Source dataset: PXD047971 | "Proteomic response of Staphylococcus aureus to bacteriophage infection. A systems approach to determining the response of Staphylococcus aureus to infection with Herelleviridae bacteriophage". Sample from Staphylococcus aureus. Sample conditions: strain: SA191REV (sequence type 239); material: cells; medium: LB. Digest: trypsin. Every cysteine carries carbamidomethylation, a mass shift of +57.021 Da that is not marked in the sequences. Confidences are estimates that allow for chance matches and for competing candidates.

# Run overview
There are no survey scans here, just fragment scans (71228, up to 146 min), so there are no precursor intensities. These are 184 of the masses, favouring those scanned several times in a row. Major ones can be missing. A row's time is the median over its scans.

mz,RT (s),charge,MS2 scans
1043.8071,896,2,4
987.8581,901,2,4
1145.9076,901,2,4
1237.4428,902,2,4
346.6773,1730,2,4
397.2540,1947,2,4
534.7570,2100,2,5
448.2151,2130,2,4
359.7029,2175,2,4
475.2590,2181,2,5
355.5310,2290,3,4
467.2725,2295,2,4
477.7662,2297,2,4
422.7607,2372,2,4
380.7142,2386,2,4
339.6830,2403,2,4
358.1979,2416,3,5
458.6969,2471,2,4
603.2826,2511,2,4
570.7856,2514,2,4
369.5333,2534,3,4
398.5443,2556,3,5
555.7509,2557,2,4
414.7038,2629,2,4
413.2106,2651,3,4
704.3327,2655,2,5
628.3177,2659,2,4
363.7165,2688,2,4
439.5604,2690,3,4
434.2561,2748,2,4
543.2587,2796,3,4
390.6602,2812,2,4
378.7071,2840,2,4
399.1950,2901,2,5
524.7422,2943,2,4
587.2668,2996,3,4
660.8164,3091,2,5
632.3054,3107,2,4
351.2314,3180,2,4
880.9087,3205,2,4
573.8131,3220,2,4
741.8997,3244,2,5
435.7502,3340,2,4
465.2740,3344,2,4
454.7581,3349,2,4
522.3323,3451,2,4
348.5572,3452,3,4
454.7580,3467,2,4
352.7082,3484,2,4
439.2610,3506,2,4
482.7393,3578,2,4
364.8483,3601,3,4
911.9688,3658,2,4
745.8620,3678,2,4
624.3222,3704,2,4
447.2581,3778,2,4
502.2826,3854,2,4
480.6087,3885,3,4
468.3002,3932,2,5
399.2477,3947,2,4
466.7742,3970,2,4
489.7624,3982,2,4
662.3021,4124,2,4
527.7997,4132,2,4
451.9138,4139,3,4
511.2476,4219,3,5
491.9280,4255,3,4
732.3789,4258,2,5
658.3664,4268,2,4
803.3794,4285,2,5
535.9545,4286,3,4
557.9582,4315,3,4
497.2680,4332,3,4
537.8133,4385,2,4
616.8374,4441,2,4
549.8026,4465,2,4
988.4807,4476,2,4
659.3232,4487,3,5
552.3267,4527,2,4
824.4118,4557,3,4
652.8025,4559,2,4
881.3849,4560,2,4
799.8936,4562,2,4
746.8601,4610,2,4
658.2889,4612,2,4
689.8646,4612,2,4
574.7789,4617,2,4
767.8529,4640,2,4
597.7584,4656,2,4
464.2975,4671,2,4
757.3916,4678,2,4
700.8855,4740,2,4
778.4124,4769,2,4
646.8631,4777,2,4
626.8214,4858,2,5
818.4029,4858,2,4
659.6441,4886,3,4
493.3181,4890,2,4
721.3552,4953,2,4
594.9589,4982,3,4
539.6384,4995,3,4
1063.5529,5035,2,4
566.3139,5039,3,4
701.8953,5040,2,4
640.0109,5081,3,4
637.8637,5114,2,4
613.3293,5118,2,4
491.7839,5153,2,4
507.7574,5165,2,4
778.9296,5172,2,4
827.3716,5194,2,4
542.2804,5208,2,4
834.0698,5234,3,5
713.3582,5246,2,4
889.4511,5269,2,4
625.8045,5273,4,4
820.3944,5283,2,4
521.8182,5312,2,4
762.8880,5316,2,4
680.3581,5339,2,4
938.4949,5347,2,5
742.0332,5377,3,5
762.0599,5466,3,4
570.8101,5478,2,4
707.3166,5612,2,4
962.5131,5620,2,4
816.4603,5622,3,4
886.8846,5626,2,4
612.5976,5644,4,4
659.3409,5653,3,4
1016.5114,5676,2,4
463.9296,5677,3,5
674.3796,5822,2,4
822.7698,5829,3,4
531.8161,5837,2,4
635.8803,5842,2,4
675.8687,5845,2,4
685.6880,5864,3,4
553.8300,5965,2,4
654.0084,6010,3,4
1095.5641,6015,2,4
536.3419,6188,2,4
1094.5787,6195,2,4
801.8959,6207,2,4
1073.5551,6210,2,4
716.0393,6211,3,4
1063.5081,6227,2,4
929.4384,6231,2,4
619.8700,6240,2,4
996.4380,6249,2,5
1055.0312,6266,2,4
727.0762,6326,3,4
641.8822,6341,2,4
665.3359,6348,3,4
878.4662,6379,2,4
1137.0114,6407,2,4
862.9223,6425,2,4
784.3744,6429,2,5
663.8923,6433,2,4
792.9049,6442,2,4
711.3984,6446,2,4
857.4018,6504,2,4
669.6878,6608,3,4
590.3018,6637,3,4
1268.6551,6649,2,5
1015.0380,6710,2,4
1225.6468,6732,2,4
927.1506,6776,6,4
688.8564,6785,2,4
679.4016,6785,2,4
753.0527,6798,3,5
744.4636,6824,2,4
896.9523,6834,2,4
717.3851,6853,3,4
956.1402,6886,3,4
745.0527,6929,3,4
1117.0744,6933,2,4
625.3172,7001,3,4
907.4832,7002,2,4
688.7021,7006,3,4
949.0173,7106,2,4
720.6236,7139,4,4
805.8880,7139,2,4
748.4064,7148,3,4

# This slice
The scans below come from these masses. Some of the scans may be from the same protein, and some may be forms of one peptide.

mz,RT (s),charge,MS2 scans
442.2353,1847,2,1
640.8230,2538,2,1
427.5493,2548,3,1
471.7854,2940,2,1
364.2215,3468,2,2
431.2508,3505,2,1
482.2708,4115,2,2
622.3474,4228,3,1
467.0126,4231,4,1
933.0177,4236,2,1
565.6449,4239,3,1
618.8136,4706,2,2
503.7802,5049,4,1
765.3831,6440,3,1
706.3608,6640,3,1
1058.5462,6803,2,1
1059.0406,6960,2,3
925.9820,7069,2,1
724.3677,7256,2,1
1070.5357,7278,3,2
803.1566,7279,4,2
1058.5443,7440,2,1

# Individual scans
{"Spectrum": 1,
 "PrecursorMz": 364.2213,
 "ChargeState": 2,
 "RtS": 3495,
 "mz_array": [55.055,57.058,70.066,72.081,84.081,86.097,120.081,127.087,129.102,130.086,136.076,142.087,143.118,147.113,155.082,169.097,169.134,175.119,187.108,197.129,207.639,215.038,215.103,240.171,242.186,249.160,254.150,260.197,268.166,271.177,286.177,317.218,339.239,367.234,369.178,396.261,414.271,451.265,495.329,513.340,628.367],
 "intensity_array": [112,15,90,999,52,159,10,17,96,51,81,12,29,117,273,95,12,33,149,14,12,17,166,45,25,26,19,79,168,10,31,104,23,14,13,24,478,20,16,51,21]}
Marked peaks:
mz,ion
147.113,y1
260.197,y2
317.218,y3
414.271,y4
207.639,y4^2
513.340,y5
628.367,y6
215.103,b2
129.102,y1-H2O
130.086,y1-NH3
242.186,y2-H2O
396.261,y4-H2O
187.108,a2
286.177,a3
127.087,internal-PG-CO
155.082,internal-PG
169.134,internal-VP-CO
197.129,internal-VP
254.150,internal-VPG
268.166,internal-PGL
367.234,internal-VPGL
369.178,internal-DVPG
70.066,Imm-P
72.081,Imm-V
84.081,Imm-K-NH3
86.097,Imm-L/I
Proposed peptides: {"VDVPGLK": 0.99}
Source protein: PTS system glucose-specific EIICBA component (ptsG, Q99X32)

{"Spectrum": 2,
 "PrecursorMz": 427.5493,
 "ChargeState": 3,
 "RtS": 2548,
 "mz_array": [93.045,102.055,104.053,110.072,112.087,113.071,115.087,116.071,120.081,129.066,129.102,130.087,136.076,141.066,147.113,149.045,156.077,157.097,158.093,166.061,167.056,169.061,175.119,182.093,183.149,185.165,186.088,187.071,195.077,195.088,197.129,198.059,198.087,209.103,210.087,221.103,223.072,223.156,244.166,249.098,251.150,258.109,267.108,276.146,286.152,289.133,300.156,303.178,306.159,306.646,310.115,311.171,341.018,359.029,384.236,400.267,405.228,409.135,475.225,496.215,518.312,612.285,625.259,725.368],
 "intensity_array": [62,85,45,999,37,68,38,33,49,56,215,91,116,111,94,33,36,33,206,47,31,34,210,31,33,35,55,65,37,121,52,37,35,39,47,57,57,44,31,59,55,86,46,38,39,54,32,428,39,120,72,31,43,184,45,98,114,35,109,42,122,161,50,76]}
Marked peaks:
mz,ion
175.119,y1
303.178,y2
475.225,y4
612.285,y5
306.646,y5^2
725.368,y6
186.088,b2
286.152,y2-NH3
169.061,b2-NH3
158.093,a2
129.066,internal-AG
187.071,internal-GE
195.088,internal-HG
223.156,internal-IH-CO
251.150,internal-IH
258.109,internal-AGE
300.156,internal-GEI
310.115,internal-HGD
102.055,Imm-E
110.072,Imm-H
112.087,Imm-R-NH3
Proposed peptides: {"NAAGEIIHGDQR": 0.99}
Source protein: PTS system glucose-specific EIICBA component (ptsG, Q99X32)

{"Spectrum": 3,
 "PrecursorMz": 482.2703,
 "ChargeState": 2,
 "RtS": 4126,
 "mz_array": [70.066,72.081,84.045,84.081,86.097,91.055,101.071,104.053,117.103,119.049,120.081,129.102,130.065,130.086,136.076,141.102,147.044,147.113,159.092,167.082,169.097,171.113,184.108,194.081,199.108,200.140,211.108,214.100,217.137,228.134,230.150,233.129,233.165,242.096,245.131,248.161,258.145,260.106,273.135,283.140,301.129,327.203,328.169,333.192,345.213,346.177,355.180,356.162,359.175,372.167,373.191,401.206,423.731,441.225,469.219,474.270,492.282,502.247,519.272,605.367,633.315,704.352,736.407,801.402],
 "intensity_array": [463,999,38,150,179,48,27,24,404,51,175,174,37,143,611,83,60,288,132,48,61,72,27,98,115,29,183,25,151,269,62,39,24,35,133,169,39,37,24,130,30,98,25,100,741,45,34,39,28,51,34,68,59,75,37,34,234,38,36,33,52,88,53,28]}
Marked peaks:
mz,ion
147.113,y1
248.161,y2
345.213,y3
492.282,y4
605.367,y5
736.407,y6
228.134,b2
359.175,b3
129.102,y1-H2O
130.086,y1-NH3
230.150,y2-H2O
327.203,y3-H2O
474.270,y4-H2O
423.731,y7-H2O^2
211.108,b2-NH3
200.140,a2
171.113,internal-PT-CO
199.108,internal-PT
217.137,internal-MI-CO
245.131,internal-MI
260.106,internal-QM
346.177,internal-FPT
373.191,internal-QMI
70.066,Imm-P
72.081,Imm-V
84.045,Imm-Q-NH3
84.081,Imm-K-NH3
86.097,Imm-L/I
101.071,Imm-Q
104.053,Imm-M
120.081,Imm-F
Proposed peptides: {"VQMIFPTK": 0.99}
Source protein: a variant or close relative of PTS system glucose-specific EIICBA component (ptsG, Q99X32)

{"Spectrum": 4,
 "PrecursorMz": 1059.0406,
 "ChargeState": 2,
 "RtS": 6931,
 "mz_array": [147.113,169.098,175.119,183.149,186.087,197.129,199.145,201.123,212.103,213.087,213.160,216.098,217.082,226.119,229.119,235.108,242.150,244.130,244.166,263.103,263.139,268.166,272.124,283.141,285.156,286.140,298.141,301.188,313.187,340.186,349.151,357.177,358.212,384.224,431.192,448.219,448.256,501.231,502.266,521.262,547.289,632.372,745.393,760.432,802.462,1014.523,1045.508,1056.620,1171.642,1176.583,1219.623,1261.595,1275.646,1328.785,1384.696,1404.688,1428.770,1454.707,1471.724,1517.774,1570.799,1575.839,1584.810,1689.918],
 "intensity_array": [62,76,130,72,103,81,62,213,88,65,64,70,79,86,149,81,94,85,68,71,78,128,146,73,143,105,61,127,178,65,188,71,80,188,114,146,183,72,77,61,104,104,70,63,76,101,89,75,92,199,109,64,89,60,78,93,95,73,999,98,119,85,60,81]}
Marked peaks:
mz,ion
147.113,y1
244.166,y2
301.188,y3
448.256,y4
632.372,y6
760.432,y7
1176.583,y11
1275.646,y12
1404.688,y13
1517.774,y14
229.119,b2
286.140,b3
357.177,b4
501.231,b6
201.123,a2
216.098,internal-GAS
226.119,internal-SGV-H2O
242.150,internal-LGA
244.130,internal-SGV
313.187,internal-QAI
Proposed peptides: {"DLGASGVLEVGNNMQAIFGPK": 0.99}
Source protein: PTS system glucose-specific EIICBA component (ptsG, Q99X32)

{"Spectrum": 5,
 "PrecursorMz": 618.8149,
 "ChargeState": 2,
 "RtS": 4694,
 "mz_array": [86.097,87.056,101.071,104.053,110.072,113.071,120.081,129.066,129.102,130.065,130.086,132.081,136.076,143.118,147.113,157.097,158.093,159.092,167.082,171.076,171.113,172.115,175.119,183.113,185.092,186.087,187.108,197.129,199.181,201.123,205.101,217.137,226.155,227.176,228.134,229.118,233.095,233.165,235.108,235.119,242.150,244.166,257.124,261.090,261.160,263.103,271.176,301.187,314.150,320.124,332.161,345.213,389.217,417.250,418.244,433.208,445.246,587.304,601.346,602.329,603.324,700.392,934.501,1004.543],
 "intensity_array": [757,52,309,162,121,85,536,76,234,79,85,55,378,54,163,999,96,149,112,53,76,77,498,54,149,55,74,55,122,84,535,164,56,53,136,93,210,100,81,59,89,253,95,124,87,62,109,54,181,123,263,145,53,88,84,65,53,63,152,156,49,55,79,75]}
Marked peaks:
mz,ion
147.113,y1
244.166,y2
345.213,y3
1004.543,y9
233.095,b2
129.102,y1-H2O
130.086,y1-NH3
226.155,y2-H2O
205.101,a2
320.124,internal-GDF
389.217,internal-FLQ
433.208,internal-GDFL
86.097,Imm-L/I
101.071,Imm-Q
104.053,Imm-M
120.081,Imm-F
Proposed peptides: {"TMGDFLQVTPK": 0.90}
Source protein: PTS system glucose-specific EIICBA component (ptsG, Q99X32)

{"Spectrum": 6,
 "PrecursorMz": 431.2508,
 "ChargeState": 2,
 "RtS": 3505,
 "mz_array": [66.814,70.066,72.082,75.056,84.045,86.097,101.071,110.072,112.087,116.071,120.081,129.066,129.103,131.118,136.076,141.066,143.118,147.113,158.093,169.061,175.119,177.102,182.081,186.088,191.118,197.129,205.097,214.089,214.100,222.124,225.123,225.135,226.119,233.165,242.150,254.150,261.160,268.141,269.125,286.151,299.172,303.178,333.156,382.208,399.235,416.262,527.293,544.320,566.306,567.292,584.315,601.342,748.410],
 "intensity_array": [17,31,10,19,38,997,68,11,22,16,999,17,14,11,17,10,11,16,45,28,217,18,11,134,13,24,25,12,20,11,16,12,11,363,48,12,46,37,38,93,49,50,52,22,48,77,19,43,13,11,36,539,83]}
Marked peaks:
mz,ion
175.119,y1
303.178,y2
416.262,y3
544.320,y4
601.342,y5
748.410,y6
261.160,b2
158.093,y1-NH3
286.151,y2-NH3
399.235,y3-NH3
527.293,y4-NH3
584.315,y5-NH3
233.165,a2
177.102,internal-FG-CO
186.088,internal-GQ
205.097,internal-FG
242.150,internal-QL
299.172,internal-GQL
333.156,internal-FGQ
84.045,Imm-Q-NH3
86.097,Imm-L/I
101.071,Imm-Q
112.087,Imm-R-NH3
120.081,Imm-F
Proposed peptides: {"LFGQLQR": 0.99}
Source protein: PTS system glucose-specific EIICBA component (ptsG, Q99X32) (or a close relative)

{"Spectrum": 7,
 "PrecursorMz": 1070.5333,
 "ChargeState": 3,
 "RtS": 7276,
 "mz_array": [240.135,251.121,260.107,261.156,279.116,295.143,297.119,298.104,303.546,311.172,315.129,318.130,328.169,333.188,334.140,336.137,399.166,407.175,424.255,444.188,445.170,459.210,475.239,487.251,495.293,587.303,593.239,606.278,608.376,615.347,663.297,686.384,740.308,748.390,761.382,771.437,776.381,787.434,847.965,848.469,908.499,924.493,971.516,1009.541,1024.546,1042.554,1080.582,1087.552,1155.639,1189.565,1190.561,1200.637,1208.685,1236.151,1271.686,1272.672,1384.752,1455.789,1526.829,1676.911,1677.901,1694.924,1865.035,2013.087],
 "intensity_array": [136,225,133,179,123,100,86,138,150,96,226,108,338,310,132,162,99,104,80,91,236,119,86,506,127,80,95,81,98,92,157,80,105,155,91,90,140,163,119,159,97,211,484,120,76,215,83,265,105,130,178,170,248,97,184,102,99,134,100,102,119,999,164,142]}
Marked peaks:
mz,ion
261.156,y2
487.251,y4
615.347,y5
686.384,y6
787.434,y7
924.493,y8
1087.552,y9
1200.637,y10
1271.686,y11
1384.752,y12
1455.789,y13
1526.829,y14
1694.924,y16
847.965,y16^2
1865.035,y18
279.116,b2
407.175,b3
593.239,b5
740.308,b6
1676.911,y16-H2O
1677.901,y16-NH3
251.121,a2
240.135,internal-PAA
260.107,internal-MQ
297.119,internal-QGE-H2O
311.172,internal-PAAA
315.129,internal-QGE
328.169,internal-PVM
334.140,internal-GEF
336.137,internal-MFG
424.255,internal-PAAAL
459.210,internal-PVMM
475.239,internal-FPVM
495.293,internal-PAAALA
606.278,internal-PVMMF
663.297,internal-PVMMFG
848.469,y16^2 13C
Proposed peptides: {"FMQGEFPVMMFGLPAAALAIYHTAKPENK": 0.99}
Source protein: PTS system glucose-specific EIICBA component (ptsG, Q99X32)

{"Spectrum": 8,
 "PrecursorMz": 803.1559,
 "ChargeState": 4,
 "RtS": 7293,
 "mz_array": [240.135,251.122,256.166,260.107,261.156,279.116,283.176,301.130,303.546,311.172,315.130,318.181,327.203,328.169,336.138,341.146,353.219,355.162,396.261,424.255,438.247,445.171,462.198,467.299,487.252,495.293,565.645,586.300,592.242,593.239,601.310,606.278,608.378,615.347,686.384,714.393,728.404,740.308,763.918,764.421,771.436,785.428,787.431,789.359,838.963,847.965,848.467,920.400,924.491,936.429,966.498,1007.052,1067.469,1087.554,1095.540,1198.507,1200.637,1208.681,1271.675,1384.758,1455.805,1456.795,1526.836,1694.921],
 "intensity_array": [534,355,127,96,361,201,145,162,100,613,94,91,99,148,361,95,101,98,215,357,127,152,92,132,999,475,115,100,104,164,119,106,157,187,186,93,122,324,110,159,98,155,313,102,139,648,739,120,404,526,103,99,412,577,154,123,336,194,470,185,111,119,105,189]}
The same neutral mass as scan 7, at another charge and at about the same time. Recurring here: that scan's y9, y10, y11, y12, y13, y14, y16 and y16^2.
Marked peaks:
mz,ion
261.156,y2
487.252,y4
615.347,y5
686.384,y6
787.431,y7
924.491,y8
1087.554,y9
1200.637,y10
1271.675,y11
1384.758,y12
1455.805,y13
728.404,y13^2
1526.836,y14
763.918,y14^2
1694.921,y16
847.965,y16^2
565.645,y16^3
279.116,b2
593.239,b5
740.308,b6
936.429,b8
1067.469,b9
1198.507,b10
838.963,y16-H2O^2
251.122,a2
240.135,internal-PAA
256.166,internal-AAL
260.107,internal-MQ
301.130,internal-YH
311.172,internal-PAAA
315.130,internal-QGE
318.181,internal-FGL
327.203,internal-AAAL
328.169,internal-PVM
336.138,internal-MFG
341.146,internal-PEN
353.219,internal-LPAA
424.255,internal-PAAAL
438.247,internal-HTAK
462.198,internal-QGEF
495.293,internal-PAAALA
606.278,internal-PVMMF
764.421,y14^2 13C
848.467,y16^2 13C
Proposed peptides: {"FMQGEFPVMMFGLPAAALAIYHTAKPENK": 0.99}
Source protein: PTS system glucose-specific EIICBA component (ptsG, Q99X32)

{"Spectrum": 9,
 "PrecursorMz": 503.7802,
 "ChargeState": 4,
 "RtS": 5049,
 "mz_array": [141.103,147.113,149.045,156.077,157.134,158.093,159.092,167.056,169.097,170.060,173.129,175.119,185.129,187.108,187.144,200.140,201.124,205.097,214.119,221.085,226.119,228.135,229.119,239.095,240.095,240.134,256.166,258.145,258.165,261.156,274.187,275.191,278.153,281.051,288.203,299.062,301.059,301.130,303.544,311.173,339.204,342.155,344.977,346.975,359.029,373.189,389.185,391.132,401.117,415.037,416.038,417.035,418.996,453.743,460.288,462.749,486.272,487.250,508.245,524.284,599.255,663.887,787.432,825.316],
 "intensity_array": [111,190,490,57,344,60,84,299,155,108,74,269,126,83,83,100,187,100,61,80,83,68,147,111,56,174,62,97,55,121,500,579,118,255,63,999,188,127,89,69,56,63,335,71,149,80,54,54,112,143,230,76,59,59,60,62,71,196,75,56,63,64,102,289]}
Compared with scan 7, the neutral mass is about 1197.49 Da lighter. The peaks in common include scan 7's y2, y4 and y7.
Marked peaks:
mz,ion
147.113,y1
261.156,y2
487.250,y4
787.432,y7
462.749,y8^2
205.097,b2
486.272,b5
453.743,y8-H2O^2
Proposed peptides: {"FGLPAAALAIYHTAKPENK": 0.85, "anything else": 0.15}
Source protein: PTS system glucose-specific EIICBA component (ptsG, Q99X32)

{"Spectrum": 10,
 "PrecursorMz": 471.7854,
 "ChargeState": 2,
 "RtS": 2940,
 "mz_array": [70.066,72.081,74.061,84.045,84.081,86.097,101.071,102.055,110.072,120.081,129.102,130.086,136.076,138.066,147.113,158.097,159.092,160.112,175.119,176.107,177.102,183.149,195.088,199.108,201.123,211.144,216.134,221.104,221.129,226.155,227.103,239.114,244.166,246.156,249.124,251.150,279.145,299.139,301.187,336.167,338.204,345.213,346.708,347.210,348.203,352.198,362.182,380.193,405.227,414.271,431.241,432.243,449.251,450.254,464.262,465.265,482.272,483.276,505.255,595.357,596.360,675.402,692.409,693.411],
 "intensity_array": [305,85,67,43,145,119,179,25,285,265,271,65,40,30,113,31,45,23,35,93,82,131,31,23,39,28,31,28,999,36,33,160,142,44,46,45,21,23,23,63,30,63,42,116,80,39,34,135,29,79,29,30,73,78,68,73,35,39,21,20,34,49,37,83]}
Marked peaks:
mz,ion
147.113,y1
414.271,y4
216.134,b2
129.102,y1-H2O
130.086,y1-NH3
199.108,b2-NH3
70.066,Imm-P
72.081,Imm-V
84.081,Imm-K-NH3
86.097,Imm-L/I
Proposed peptides: {"SKVDVPGLK": 0.90}
Source protein: PTS system glucose-specific EIICBA component (ptsG, Q99X32)
Likely interfering peptide: TFPLHTPK [z=2] - y2 244.166, b2 249.124, y3 345.213, y4 482.272, y5 595.357, y6 692.409

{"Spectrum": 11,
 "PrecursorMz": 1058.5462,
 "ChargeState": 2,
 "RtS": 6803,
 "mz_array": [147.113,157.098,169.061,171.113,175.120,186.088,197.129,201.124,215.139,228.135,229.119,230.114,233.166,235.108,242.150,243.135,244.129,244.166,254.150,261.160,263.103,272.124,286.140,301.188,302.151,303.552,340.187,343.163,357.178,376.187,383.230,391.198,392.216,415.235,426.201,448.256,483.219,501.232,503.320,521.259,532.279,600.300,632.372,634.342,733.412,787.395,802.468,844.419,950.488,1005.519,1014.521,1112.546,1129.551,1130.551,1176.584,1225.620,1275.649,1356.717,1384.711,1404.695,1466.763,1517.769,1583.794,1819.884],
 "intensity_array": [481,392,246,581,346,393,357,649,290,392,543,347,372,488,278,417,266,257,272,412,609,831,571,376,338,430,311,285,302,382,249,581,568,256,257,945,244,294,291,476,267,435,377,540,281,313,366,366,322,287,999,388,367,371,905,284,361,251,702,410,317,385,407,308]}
Marked peaks:
mz,ion
147.113,y1
244.166,y2
301.188,y3
448.256,y4
632.372,y6
1005.519,y9
1176.584,y11
1275.649,y12
1404.695,y13
1517.769,y14
228.135,b2
1225.620,b13
426.201,b5-NH3
483.219,b6-NH3
242.150,internal-LGA
244.129,internal-SGV
286.140,internal-EVG
302.151,internal-FGP
415.235,internal-IFGP
Proposed peptides: {"NLGASGVLEVGNNMQAIFGPK": 0.99}
Source protein: a variant or close relative of PTS system glucose-specific EIICBA component (ptsG, Q99X32)
Likely interfering peptide: GVDFLAQGTLYTDVIESGTK [z=2] - b2 157.098, b3 272.124, y4 392.216, y5 521.259, b5 532.279, y6 634.342, y7 733.412, y10 1112.546

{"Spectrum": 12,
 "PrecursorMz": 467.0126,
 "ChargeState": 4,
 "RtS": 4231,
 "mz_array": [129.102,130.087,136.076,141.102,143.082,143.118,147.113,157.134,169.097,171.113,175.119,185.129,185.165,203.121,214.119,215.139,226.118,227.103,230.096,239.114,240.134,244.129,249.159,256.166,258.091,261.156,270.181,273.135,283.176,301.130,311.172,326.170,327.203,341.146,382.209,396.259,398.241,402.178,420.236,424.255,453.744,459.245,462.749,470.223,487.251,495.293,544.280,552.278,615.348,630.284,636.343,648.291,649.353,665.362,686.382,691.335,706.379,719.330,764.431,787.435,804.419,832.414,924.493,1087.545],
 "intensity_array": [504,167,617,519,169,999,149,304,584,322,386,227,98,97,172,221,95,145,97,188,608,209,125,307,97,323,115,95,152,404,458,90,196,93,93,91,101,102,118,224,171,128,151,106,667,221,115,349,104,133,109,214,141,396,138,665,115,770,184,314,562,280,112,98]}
Against scan 9, this peptide measures about 147.07 Da lighter. Shared peaks include that scan's y1, y2, y4, y7 and y8^2.
Marked peaks:
mz,ion
147.113,y1
261.156,y2
487.251,y4
244.129,y4^2
615.348,y5
686.382,y6
787.435,y7
924.493,y8
462.749,y8^2
1087.545,y9
544.280,y9^2
636.343,y11^2
171.113,b2
129.102,y1-H2O
130.087,y1-NH3
470.223,y4-NH3
453.744,y8-H2O^2
143.118,a2
214.119,internal-AAA
240.134,internal-PAA
256.166,internal-AAL
311.172,internal-PAAA
327.203,internal-AAAL
341.146,internal-PEN
398.241,internal-TAKP
402.178,internal-YHT
424.255,internal-PAAAL
495.293,internal-PAAALA
136.076,Imm-Y
Proposed peptides: {"GLPAAALAIYHTAKPENK": 0.99}
Source protein: PTS system glucose-specific EIICBA component (ptsG, Q99X32)

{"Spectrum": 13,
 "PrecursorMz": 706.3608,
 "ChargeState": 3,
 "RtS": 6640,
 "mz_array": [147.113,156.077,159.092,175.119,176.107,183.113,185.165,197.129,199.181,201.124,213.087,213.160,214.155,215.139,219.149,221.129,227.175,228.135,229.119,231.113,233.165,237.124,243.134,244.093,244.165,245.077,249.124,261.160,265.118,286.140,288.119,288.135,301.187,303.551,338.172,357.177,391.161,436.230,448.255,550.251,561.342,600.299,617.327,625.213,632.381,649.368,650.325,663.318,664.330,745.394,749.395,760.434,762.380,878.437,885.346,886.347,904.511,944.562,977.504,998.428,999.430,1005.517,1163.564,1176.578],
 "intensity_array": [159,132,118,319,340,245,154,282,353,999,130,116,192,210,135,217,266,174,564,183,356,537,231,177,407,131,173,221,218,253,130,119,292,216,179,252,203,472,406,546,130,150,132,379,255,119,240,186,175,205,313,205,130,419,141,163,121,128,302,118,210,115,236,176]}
The same neutral mass as scan 4, in a different charge state, but 5 min earlier. The peaks in common include scan 4's b4, y1, y2, y3, y4, y6, y7 and y11.
Marked peaks:
mz,ion
147.113,y1
244.165,y2
301.187,y3
448.255,y4
561.342,y5
632.381,y6
760.434,y7
1005.517,y9
1176.578,y11
229.119,b2
286.140,b3
357.177,b4
600.299,b7
201.124,a2
Proposed peptides: {"DLGASGVLEVGNNMQAIFGPK": 0.99}
Source protein: PTS system glucose-specific EIICBA component (ptsG, Q99X32)

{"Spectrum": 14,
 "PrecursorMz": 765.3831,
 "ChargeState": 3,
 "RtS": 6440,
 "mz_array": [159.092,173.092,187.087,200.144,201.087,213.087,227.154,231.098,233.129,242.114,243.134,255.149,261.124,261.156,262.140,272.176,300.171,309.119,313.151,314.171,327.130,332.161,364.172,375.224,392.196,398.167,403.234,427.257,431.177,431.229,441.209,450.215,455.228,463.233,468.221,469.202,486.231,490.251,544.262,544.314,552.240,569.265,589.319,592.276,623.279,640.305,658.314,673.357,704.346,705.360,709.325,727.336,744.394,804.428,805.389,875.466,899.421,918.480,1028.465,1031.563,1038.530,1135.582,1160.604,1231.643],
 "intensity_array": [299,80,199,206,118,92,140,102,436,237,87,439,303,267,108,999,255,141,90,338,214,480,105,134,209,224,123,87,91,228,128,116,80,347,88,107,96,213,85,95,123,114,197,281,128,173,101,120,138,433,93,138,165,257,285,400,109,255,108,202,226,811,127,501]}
Marked peaks:
mz,ion
261.156,y3
392.196,y4
463.233,y5
592.276,y6
705.360,y7
804.428,y8
875.466,y9
1038.530,y10
1135.582,y11
486.231,b5
658.314,b7
1231.643,y12-NH3
327.130,b3-NH3
398.167,b4-NH3
468.221,b5-H2O
469.202,b5-NH3
569.265,b6-H2O
640.305,b7-H2O
727.336,b8-H2O
899.421,b10-H2O
1028.465,b11-H2O
314.171,internal-LEA
332.161,internal-PYA
431.229,internal-PYAV
544.314,internal-PYAVL
673.357,internal-PYAVLE
Proposed peptides: {"QSQAATASATELPYAVLEAMGGK": 0.99}
Source protein: a variant or close relative of PTS system glucose-specific EIICBA component (ptsG, Q99X32)

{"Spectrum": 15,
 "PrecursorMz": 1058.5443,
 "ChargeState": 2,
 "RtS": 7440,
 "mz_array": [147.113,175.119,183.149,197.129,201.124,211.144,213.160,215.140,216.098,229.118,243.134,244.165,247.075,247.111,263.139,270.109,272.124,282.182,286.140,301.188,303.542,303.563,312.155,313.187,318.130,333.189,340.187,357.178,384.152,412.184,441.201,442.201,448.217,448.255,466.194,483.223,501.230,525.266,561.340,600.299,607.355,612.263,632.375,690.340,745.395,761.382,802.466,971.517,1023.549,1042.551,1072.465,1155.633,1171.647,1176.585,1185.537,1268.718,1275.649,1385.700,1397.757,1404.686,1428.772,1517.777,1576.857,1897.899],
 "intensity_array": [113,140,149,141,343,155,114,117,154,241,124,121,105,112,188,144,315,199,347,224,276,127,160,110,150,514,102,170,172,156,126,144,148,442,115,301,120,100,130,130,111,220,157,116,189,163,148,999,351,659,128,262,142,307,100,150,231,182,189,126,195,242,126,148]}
Same precursor as scan 11, but 11 min later. Recurring here: that scan's y2, y3, y4, y6, y11, y12, y13 and y14.
Marked peaks:
mz,ion
147.113,y1
244.165,y2
301.188,y3
448.255,y4
561.340,y5
632.375,y6
1176.585,y11
1275.649,y12
1404.686,y13
1517.777,y14
483.223,b6-NH3
Proposed peptides: {"NLGASGVLEVGNNMQAIFGPK": 0.99}
Source protein: a variant or close relative of PTS system glucose-specific EIICBA component (ptsG, Q99X32)

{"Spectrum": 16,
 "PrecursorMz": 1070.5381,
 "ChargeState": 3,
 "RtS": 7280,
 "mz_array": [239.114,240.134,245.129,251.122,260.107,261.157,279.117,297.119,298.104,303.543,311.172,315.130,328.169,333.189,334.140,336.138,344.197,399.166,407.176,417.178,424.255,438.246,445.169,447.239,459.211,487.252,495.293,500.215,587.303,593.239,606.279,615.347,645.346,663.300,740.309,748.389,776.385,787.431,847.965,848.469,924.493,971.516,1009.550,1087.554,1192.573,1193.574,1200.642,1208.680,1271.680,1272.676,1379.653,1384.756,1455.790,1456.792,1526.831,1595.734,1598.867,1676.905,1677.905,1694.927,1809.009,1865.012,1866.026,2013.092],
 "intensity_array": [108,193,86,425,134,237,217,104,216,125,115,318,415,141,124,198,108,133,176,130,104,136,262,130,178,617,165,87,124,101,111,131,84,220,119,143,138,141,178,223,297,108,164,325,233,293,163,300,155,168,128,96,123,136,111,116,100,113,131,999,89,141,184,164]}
Same neutral mass as scan 8, in a different charge state and at about the same time. Shared peaks include that scan's y9, y10, y11, y12, y13, y14, y16 and y16^2.
Marked peaks:
mz,ion
261.157,y2
487.252,y4
615.347,y5
787.431,y7
924.493,y8
1087.554,y9
1200.642,y10
1271.680,y11
1384.756,y12
1455.790,y13
1526.831,y14
1694.927,y16
847.965,y16^2
1865.012,y18
279.117,b2
407.176,b3
593.239,b5
740.309,b6
1676.905,y16-H2O
1677.905,y16-NH3
251.122,a2
239.114,internal-HT
240.134,internal-PAA
245.129,internal-FP
260.107,internal-MQ
297.119,internal-QGE-H2O
311.172,internal-PAAA
315.130,internal-QGE
328.169,internal-PVM
334.140,internal-GEF
336.138,internal-MFG
344.197,internal-FPV
424.255,internal-PAAAL
438.246,internal-HTAK
459.211,internal-PVMM
495.293,internal-PAAALA
606.279,internal-PVMMF
663.300,internal-PVMMFG
848.469,y16^2 13C
1272.676,y11 13C
1456.792,y13 13C
1866.026,y18 13C
Proposed peptides: {"FMQGEFPVMMFGLPAAALAIYHTAKPENK": 0.99}
Source protein: PTS system glucose-specific EIICBA component (ptsG, Q99X32)

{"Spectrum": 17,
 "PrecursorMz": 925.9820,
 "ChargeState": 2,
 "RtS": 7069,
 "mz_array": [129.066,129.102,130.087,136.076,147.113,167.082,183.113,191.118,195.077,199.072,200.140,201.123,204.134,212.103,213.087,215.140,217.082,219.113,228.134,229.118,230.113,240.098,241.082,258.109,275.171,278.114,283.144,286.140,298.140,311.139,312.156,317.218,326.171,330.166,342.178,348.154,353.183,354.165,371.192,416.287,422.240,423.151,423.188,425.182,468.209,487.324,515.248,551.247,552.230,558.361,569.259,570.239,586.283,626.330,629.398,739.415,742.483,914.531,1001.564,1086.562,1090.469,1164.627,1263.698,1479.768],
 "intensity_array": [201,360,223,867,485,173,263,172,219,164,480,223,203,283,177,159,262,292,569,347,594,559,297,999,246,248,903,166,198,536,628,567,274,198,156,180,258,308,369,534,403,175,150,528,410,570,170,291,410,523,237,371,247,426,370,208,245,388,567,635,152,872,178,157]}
Marked peaks:
mz,ion
147.113,y1
204.134,y2
275.171,y3
422.240,y4
626.330,y6
739.415,y7
1086.562,y10
311.139,b2
425.182,b3
129.102,y1-H2O
130.087,y1-NH3
283.144,a2
342.178,internal-NIN
348.154,internal-PSY
136.076,Imm-Y
Proposed peptides: {"FYNINLPSYLGFFAGK": 0.98}
Source protein: PTS system glucose-specific EIICBA component (ptsG, Q99X32)
Likely interfering peptide: QEIDTVYSGDIAAAVGLK [z=2] - b2 258.109, y3 317.218, b3 371.192, y4 416.287, y5 487.324, y6 558.361, y7 629.398, y8 742.483, y10 914.531, y11 1001.564, y12 1164.627, y13 1263.698, y15 1479.768

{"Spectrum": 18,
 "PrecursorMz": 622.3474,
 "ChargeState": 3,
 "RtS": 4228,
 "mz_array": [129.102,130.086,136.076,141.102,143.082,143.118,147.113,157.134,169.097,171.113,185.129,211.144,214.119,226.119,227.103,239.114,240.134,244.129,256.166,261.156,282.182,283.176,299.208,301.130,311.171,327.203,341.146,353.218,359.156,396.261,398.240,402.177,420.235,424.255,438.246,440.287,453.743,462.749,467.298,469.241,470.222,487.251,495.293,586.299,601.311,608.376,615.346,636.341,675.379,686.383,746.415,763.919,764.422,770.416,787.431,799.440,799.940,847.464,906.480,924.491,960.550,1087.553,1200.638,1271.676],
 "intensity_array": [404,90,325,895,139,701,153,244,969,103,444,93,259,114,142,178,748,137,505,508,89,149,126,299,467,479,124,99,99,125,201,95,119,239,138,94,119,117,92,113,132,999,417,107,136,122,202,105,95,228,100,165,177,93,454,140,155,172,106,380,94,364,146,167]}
The same neutral mass as scan 12, at another charge and at about the same time. The peaks in common include that scan's y4^2, y5, y6, y7, y8, y8^2, y9 and y11^2.
Marked peaks:
mz,ion
147.113,y1
261.156,y2
487.251,y4
244.129,y4^2
615.346,y5
686.383,y6
787.431,y7
924.491,y8
462.749,y8^2
1087.553,y9
1200.638,y10
1271.676,y11
636.341,y11^2
763.919,y14^2
799.440,y15^2
171.113,b2
129.102,y1-H2O
130.086,y1-NH3
469.241,y4-H2O
470.222,y4-NH3
906.480,y8-H2O
453.743,y8-H2O^2
143.118,a2
214.119,internal-AAA
240.134,internal-PAA
256.166,internal-AAL
282.182,internal-LPA
311.171,internal-PAAA
327.203,internal-AAAL
341.146,internal-PEN
353.218,internal-LPAA
398.240,internal-TAKP
402.177,internal-YHT
424.255,internal-PAAAL
438.246,internal-HTAK
495.293,internal-PAAALA
136.076,Imm-Y
764.422,y14^2 13C
799.940,y15^2 13C
Proposed peptides: {"GLPAAALAIYHTAKPENK": 0.99}
Source protein: PTS system glucose-specific EIICBA component (ptsG, Q99X32)

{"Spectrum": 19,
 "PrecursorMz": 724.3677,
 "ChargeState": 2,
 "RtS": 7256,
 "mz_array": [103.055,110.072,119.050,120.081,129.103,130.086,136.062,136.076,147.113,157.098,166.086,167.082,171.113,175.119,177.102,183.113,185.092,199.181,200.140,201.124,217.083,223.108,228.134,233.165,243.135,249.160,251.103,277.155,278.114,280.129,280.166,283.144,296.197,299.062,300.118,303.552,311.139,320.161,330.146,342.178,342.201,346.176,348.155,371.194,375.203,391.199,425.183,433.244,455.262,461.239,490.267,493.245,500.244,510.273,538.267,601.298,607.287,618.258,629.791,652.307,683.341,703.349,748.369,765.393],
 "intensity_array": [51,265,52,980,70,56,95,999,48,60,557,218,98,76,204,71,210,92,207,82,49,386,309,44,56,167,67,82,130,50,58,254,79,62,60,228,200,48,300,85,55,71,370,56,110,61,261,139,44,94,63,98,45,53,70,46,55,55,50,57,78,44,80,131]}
Relative to scan 17, this peptide measures about 403.23 Da lighter. Recurring here: that scan's b2 and b3. Moved by the same mass: that scan's y6 to 223.108 (y2 here), y10 to 683.341 (y6 here).
Marked peaks:
mz,ion
166.086,y1
223.108,y2
683.341,y6
311.139,b2
425.183,b3
538.267,b4
652.307,b5
765.393,b6
748.369,b6-NH3
283.144,a2
510.273,a4
157.098,internal-PS-CO
167.082,internal-PS-H2O
171.113,internal-LG
185.092,internal-PS
200.140,internal-NI-CO
228.134,internal-NI
249.160,internal-YL-CO
251.103,internal-SY
277.155,internal-YL
278.114,internal-YN
330.146,internal-PSY-H2O
342.178,internal-NIN
348.155,internal-PSY
391.199,internal-YNI
455.262,internal-NINL
461.239,internal-LPSY
120.081,Imm-F
136.076,Imm-Y
Proposed peptides: {"FYNINLPSYLGF": 0.99}
Source protein: PTS system glucose-specific EIICBA component (ptsG, Q99X32)

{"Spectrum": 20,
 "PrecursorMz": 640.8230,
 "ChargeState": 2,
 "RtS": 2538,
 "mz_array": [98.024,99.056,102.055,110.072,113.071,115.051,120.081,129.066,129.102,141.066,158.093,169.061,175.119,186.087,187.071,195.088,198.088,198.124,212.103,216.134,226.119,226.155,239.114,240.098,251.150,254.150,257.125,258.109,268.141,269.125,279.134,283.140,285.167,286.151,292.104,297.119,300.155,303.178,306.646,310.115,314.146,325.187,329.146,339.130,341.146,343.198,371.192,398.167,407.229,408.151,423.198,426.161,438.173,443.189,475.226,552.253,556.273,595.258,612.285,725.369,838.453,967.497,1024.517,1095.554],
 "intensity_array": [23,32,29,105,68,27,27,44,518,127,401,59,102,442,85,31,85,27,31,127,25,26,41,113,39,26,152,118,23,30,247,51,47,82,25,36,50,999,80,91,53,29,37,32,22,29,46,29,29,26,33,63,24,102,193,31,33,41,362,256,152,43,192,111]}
The same neutral mass as scan 2, at another charge and at about the same time. Recurring here: that scan's b2, y1, y2, y4, y5 and y6.
Marked peaks:
mz,ion
175.119,y1
303.178,y2
475.226,y4
612.285,y5
725.369,y6
838.453,y7
967.497,y8
1024.517,y9
1095.554,y10
186.087,b2
257.125,b3
314.146,b4
443.189,b5
556.273,b6
285.167,y2-H2O
286.151,y2-NH3
595.258,y5-NH3
169.061,b2-NH3
239.114,b3-H2O
240.098,b3-NH3
297.119,b4-NH3
426.161,b5-NH3
158.093,a2
129.066,internal-AG
187.071,internal-GE
195.088,internal-HG
251.150,internal-IH
258.109,internal-AGE
300.155,internal-GEI
310.115,internal-HGD
329.146,internal-AAGE
371.192,internal-AGEI
423.198,internal-IHGD
438.173,internal-HGDQ
102.055,Imm-E
110.072,Imm-H
Proposed peptides: {"NAAGEIIHGDQR": 0.99}
Source protein: PTS system glucose-specific EIICBA component (ptsG, Q99X32)

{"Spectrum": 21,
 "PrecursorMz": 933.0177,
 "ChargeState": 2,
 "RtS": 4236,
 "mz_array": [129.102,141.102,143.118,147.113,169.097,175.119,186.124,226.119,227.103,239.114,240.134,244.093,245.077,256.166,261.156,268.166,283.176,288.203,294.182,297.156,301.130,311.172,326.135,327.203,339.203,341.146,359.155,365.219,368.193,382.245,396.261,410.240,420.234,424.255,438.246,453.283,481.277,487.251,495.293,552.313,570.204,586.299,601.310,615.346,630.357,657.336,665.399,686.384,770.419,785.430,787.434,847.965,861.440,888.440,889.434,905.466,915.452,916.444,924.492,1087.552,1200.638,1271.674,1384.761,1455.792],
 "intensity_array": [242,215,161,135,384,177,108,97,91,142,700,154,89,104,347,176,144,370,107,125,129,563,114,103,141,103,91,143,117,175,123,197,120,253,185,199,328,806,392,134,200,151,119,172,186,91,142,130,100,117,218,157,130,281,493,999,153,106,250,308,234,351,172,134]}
The same neutral mass as scan 12, in a different charge state and at about the same time. Shared peaks include scan 12's y1, y2, y4, y5, y6, y7, y8 and y9.
Marked peaks:
mz,ion
147.113,y1
261.156,y2
487.251,y4
615.346,y5
686.384,y6
787.434,y7
924.492,y8
1087.552,y9
1200.638,y10
1271.674,y11
1384.761,y12
1455.792,y13
847.965,y16^2
268.166,b3
339.203,b4
410.240,b5
481.277,b6
665.399,b8
129.102,y1-H2O
143.118,a2
382.245,a5
453.283,a6
240.134,internal-PAA
256.166,internal-AAL
311.172,internal-PAAA
327.203,internal-AAAL
341.146,internal-PEN
424.255,internal-PAAAL
438.246,internal-HTAK
495.293,internal-PAAALA
Proposed peptides: {"GLPAAALAIYHTAKPENK": 0.99}
Source protein: PTS system glucose-specific EIICBA component (ptsG, Q99X32)

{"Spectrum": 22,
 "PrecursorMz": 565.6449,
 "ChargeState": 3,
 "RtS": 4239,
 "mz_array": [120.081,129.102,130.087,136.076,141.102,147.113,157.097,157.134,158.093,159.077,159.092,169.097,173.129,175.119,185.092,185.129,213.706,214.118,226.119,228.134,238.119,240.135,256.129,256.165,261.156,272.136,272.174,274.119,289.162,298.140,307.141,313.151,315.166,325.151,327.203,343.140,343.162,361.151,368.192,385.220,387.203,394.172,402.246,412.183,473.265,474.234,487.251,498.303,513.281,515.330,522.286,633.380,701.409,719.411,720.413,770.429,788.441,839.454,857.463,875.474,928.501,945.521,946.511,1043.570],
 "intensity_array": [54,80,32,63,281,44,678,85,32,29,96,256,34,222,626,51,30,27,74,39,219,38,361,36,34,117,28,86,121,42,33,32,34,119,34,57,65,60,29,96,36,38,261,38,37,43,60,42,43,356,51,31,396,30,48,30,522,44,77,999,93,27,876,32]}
Marked peaks: nothing assigned
Proposed peptides: unassigned

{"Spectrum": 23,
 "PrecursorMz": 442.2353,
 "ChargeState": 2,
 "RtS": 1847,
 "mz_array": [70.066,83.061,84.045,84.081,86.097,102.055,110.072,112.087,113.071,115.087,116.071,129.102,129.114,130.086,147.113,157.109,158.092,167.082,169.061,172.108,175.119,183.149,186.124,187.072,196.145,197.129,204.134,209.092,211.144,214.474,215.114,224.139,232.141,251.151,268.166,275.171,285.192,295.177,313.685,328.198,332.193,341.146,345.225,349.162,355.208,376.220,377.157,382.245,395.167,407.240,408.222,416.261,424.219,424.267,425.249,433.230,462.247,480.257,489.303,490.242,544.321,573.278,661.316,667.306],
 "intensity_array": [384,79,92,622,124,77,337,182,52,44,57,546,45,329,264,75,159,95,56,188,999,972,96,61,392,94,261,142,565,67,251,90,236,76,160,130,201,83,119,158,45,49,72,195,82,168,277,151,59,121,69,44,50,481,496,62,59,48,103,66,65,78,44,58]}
Marked peaks:
mz,ion
147.113,y1
204.134,y2
275.171,y3
376.220,y4
489.303,y5
313.685,y6^2
187.072,b2
395.167,b4
129.102,y1-H2O
130.086,y1-NH3
186.124,y2-H2O
169.061,b2-H2O
377.157,b4-H2O
490.242,b5-H2O
102.055,a1
433.230,precursor-H2O^2
84.045,Imm-E-H2O
84.081,Imm-K-NH3
86.097,Imm-L/I
110.072,Imm-H
Proposed peptides: {"EGAHLTAGK": 0.99}
Source protein: PTS system glucose-specific EIICBA component (ptsG, Q99X32)

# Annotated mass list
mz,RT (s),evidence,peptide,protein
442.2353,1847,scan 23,EGAHLTAGK,ptsG
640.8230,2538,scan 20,NAAGEIIHGDQR,ptsG
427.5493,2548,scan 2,NAAGEIIHGDQR,ptsG
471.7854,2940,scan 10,SKVDVPGLK,ptsG
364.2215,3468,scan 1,VDVPGLK,ptsG
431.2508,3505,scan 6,LFGQLQR,ptsG (or a close relative)
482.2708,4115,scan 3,VQMIFPTK,a variant or close relative of ptsG
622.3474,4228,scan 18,GLPAAALAIYHTAKPENK,ptsG
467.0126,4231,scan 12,GLPAAALAIYHTAKPENK,ptsG
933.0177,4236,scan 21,GLPAAALAIYHTAKPENK,ptsG
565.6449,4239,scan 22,unknown,-
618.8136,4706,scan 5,TMGDFLQVTPK,ptsG
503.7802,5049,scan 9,FGLPAAALAIYHTAKPENK,ptsG
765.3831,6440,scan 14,QSQAATASATELPYAVLEAMGGK,a variant or close relative of ptsG
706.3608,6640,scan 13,DLGASGVLEVGNNMQAIFGPK,ptsG
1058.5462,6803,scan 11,NLGASGVLEVGNNMQAIFGPK,a variant or close relative of ptsG
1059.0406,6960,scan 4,DLGASGVLEVGNNMQAIFGPK,ptsG
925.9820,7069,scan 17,FYNINLPSYLGFFAGK,ptsG
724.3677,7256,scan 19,FYNINLPSYLGF,ptsG
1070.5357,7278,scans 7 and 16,FMQGEFPVMMFGLPAAALAIYHTAKPENK,ptsG
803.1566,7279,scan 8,FMQGEFPVMMFGLPAAALAIYHTAKPENK,ptsG
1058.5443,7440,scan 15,NLGASGVLEVGNNMQAIFGPK,a variant or close relative of ptsG

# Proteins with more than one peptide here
- Scans 1, 2, 3, 4, 5, 6, 7, 8, 9, 10, 11, 12, 13, 14, 15, 16, 17, 18, 19, 20, 21 and 23: 15 peptides of PTS system glucose-specific EIICBA component (ptsG, Q99X32) or of its close relatives.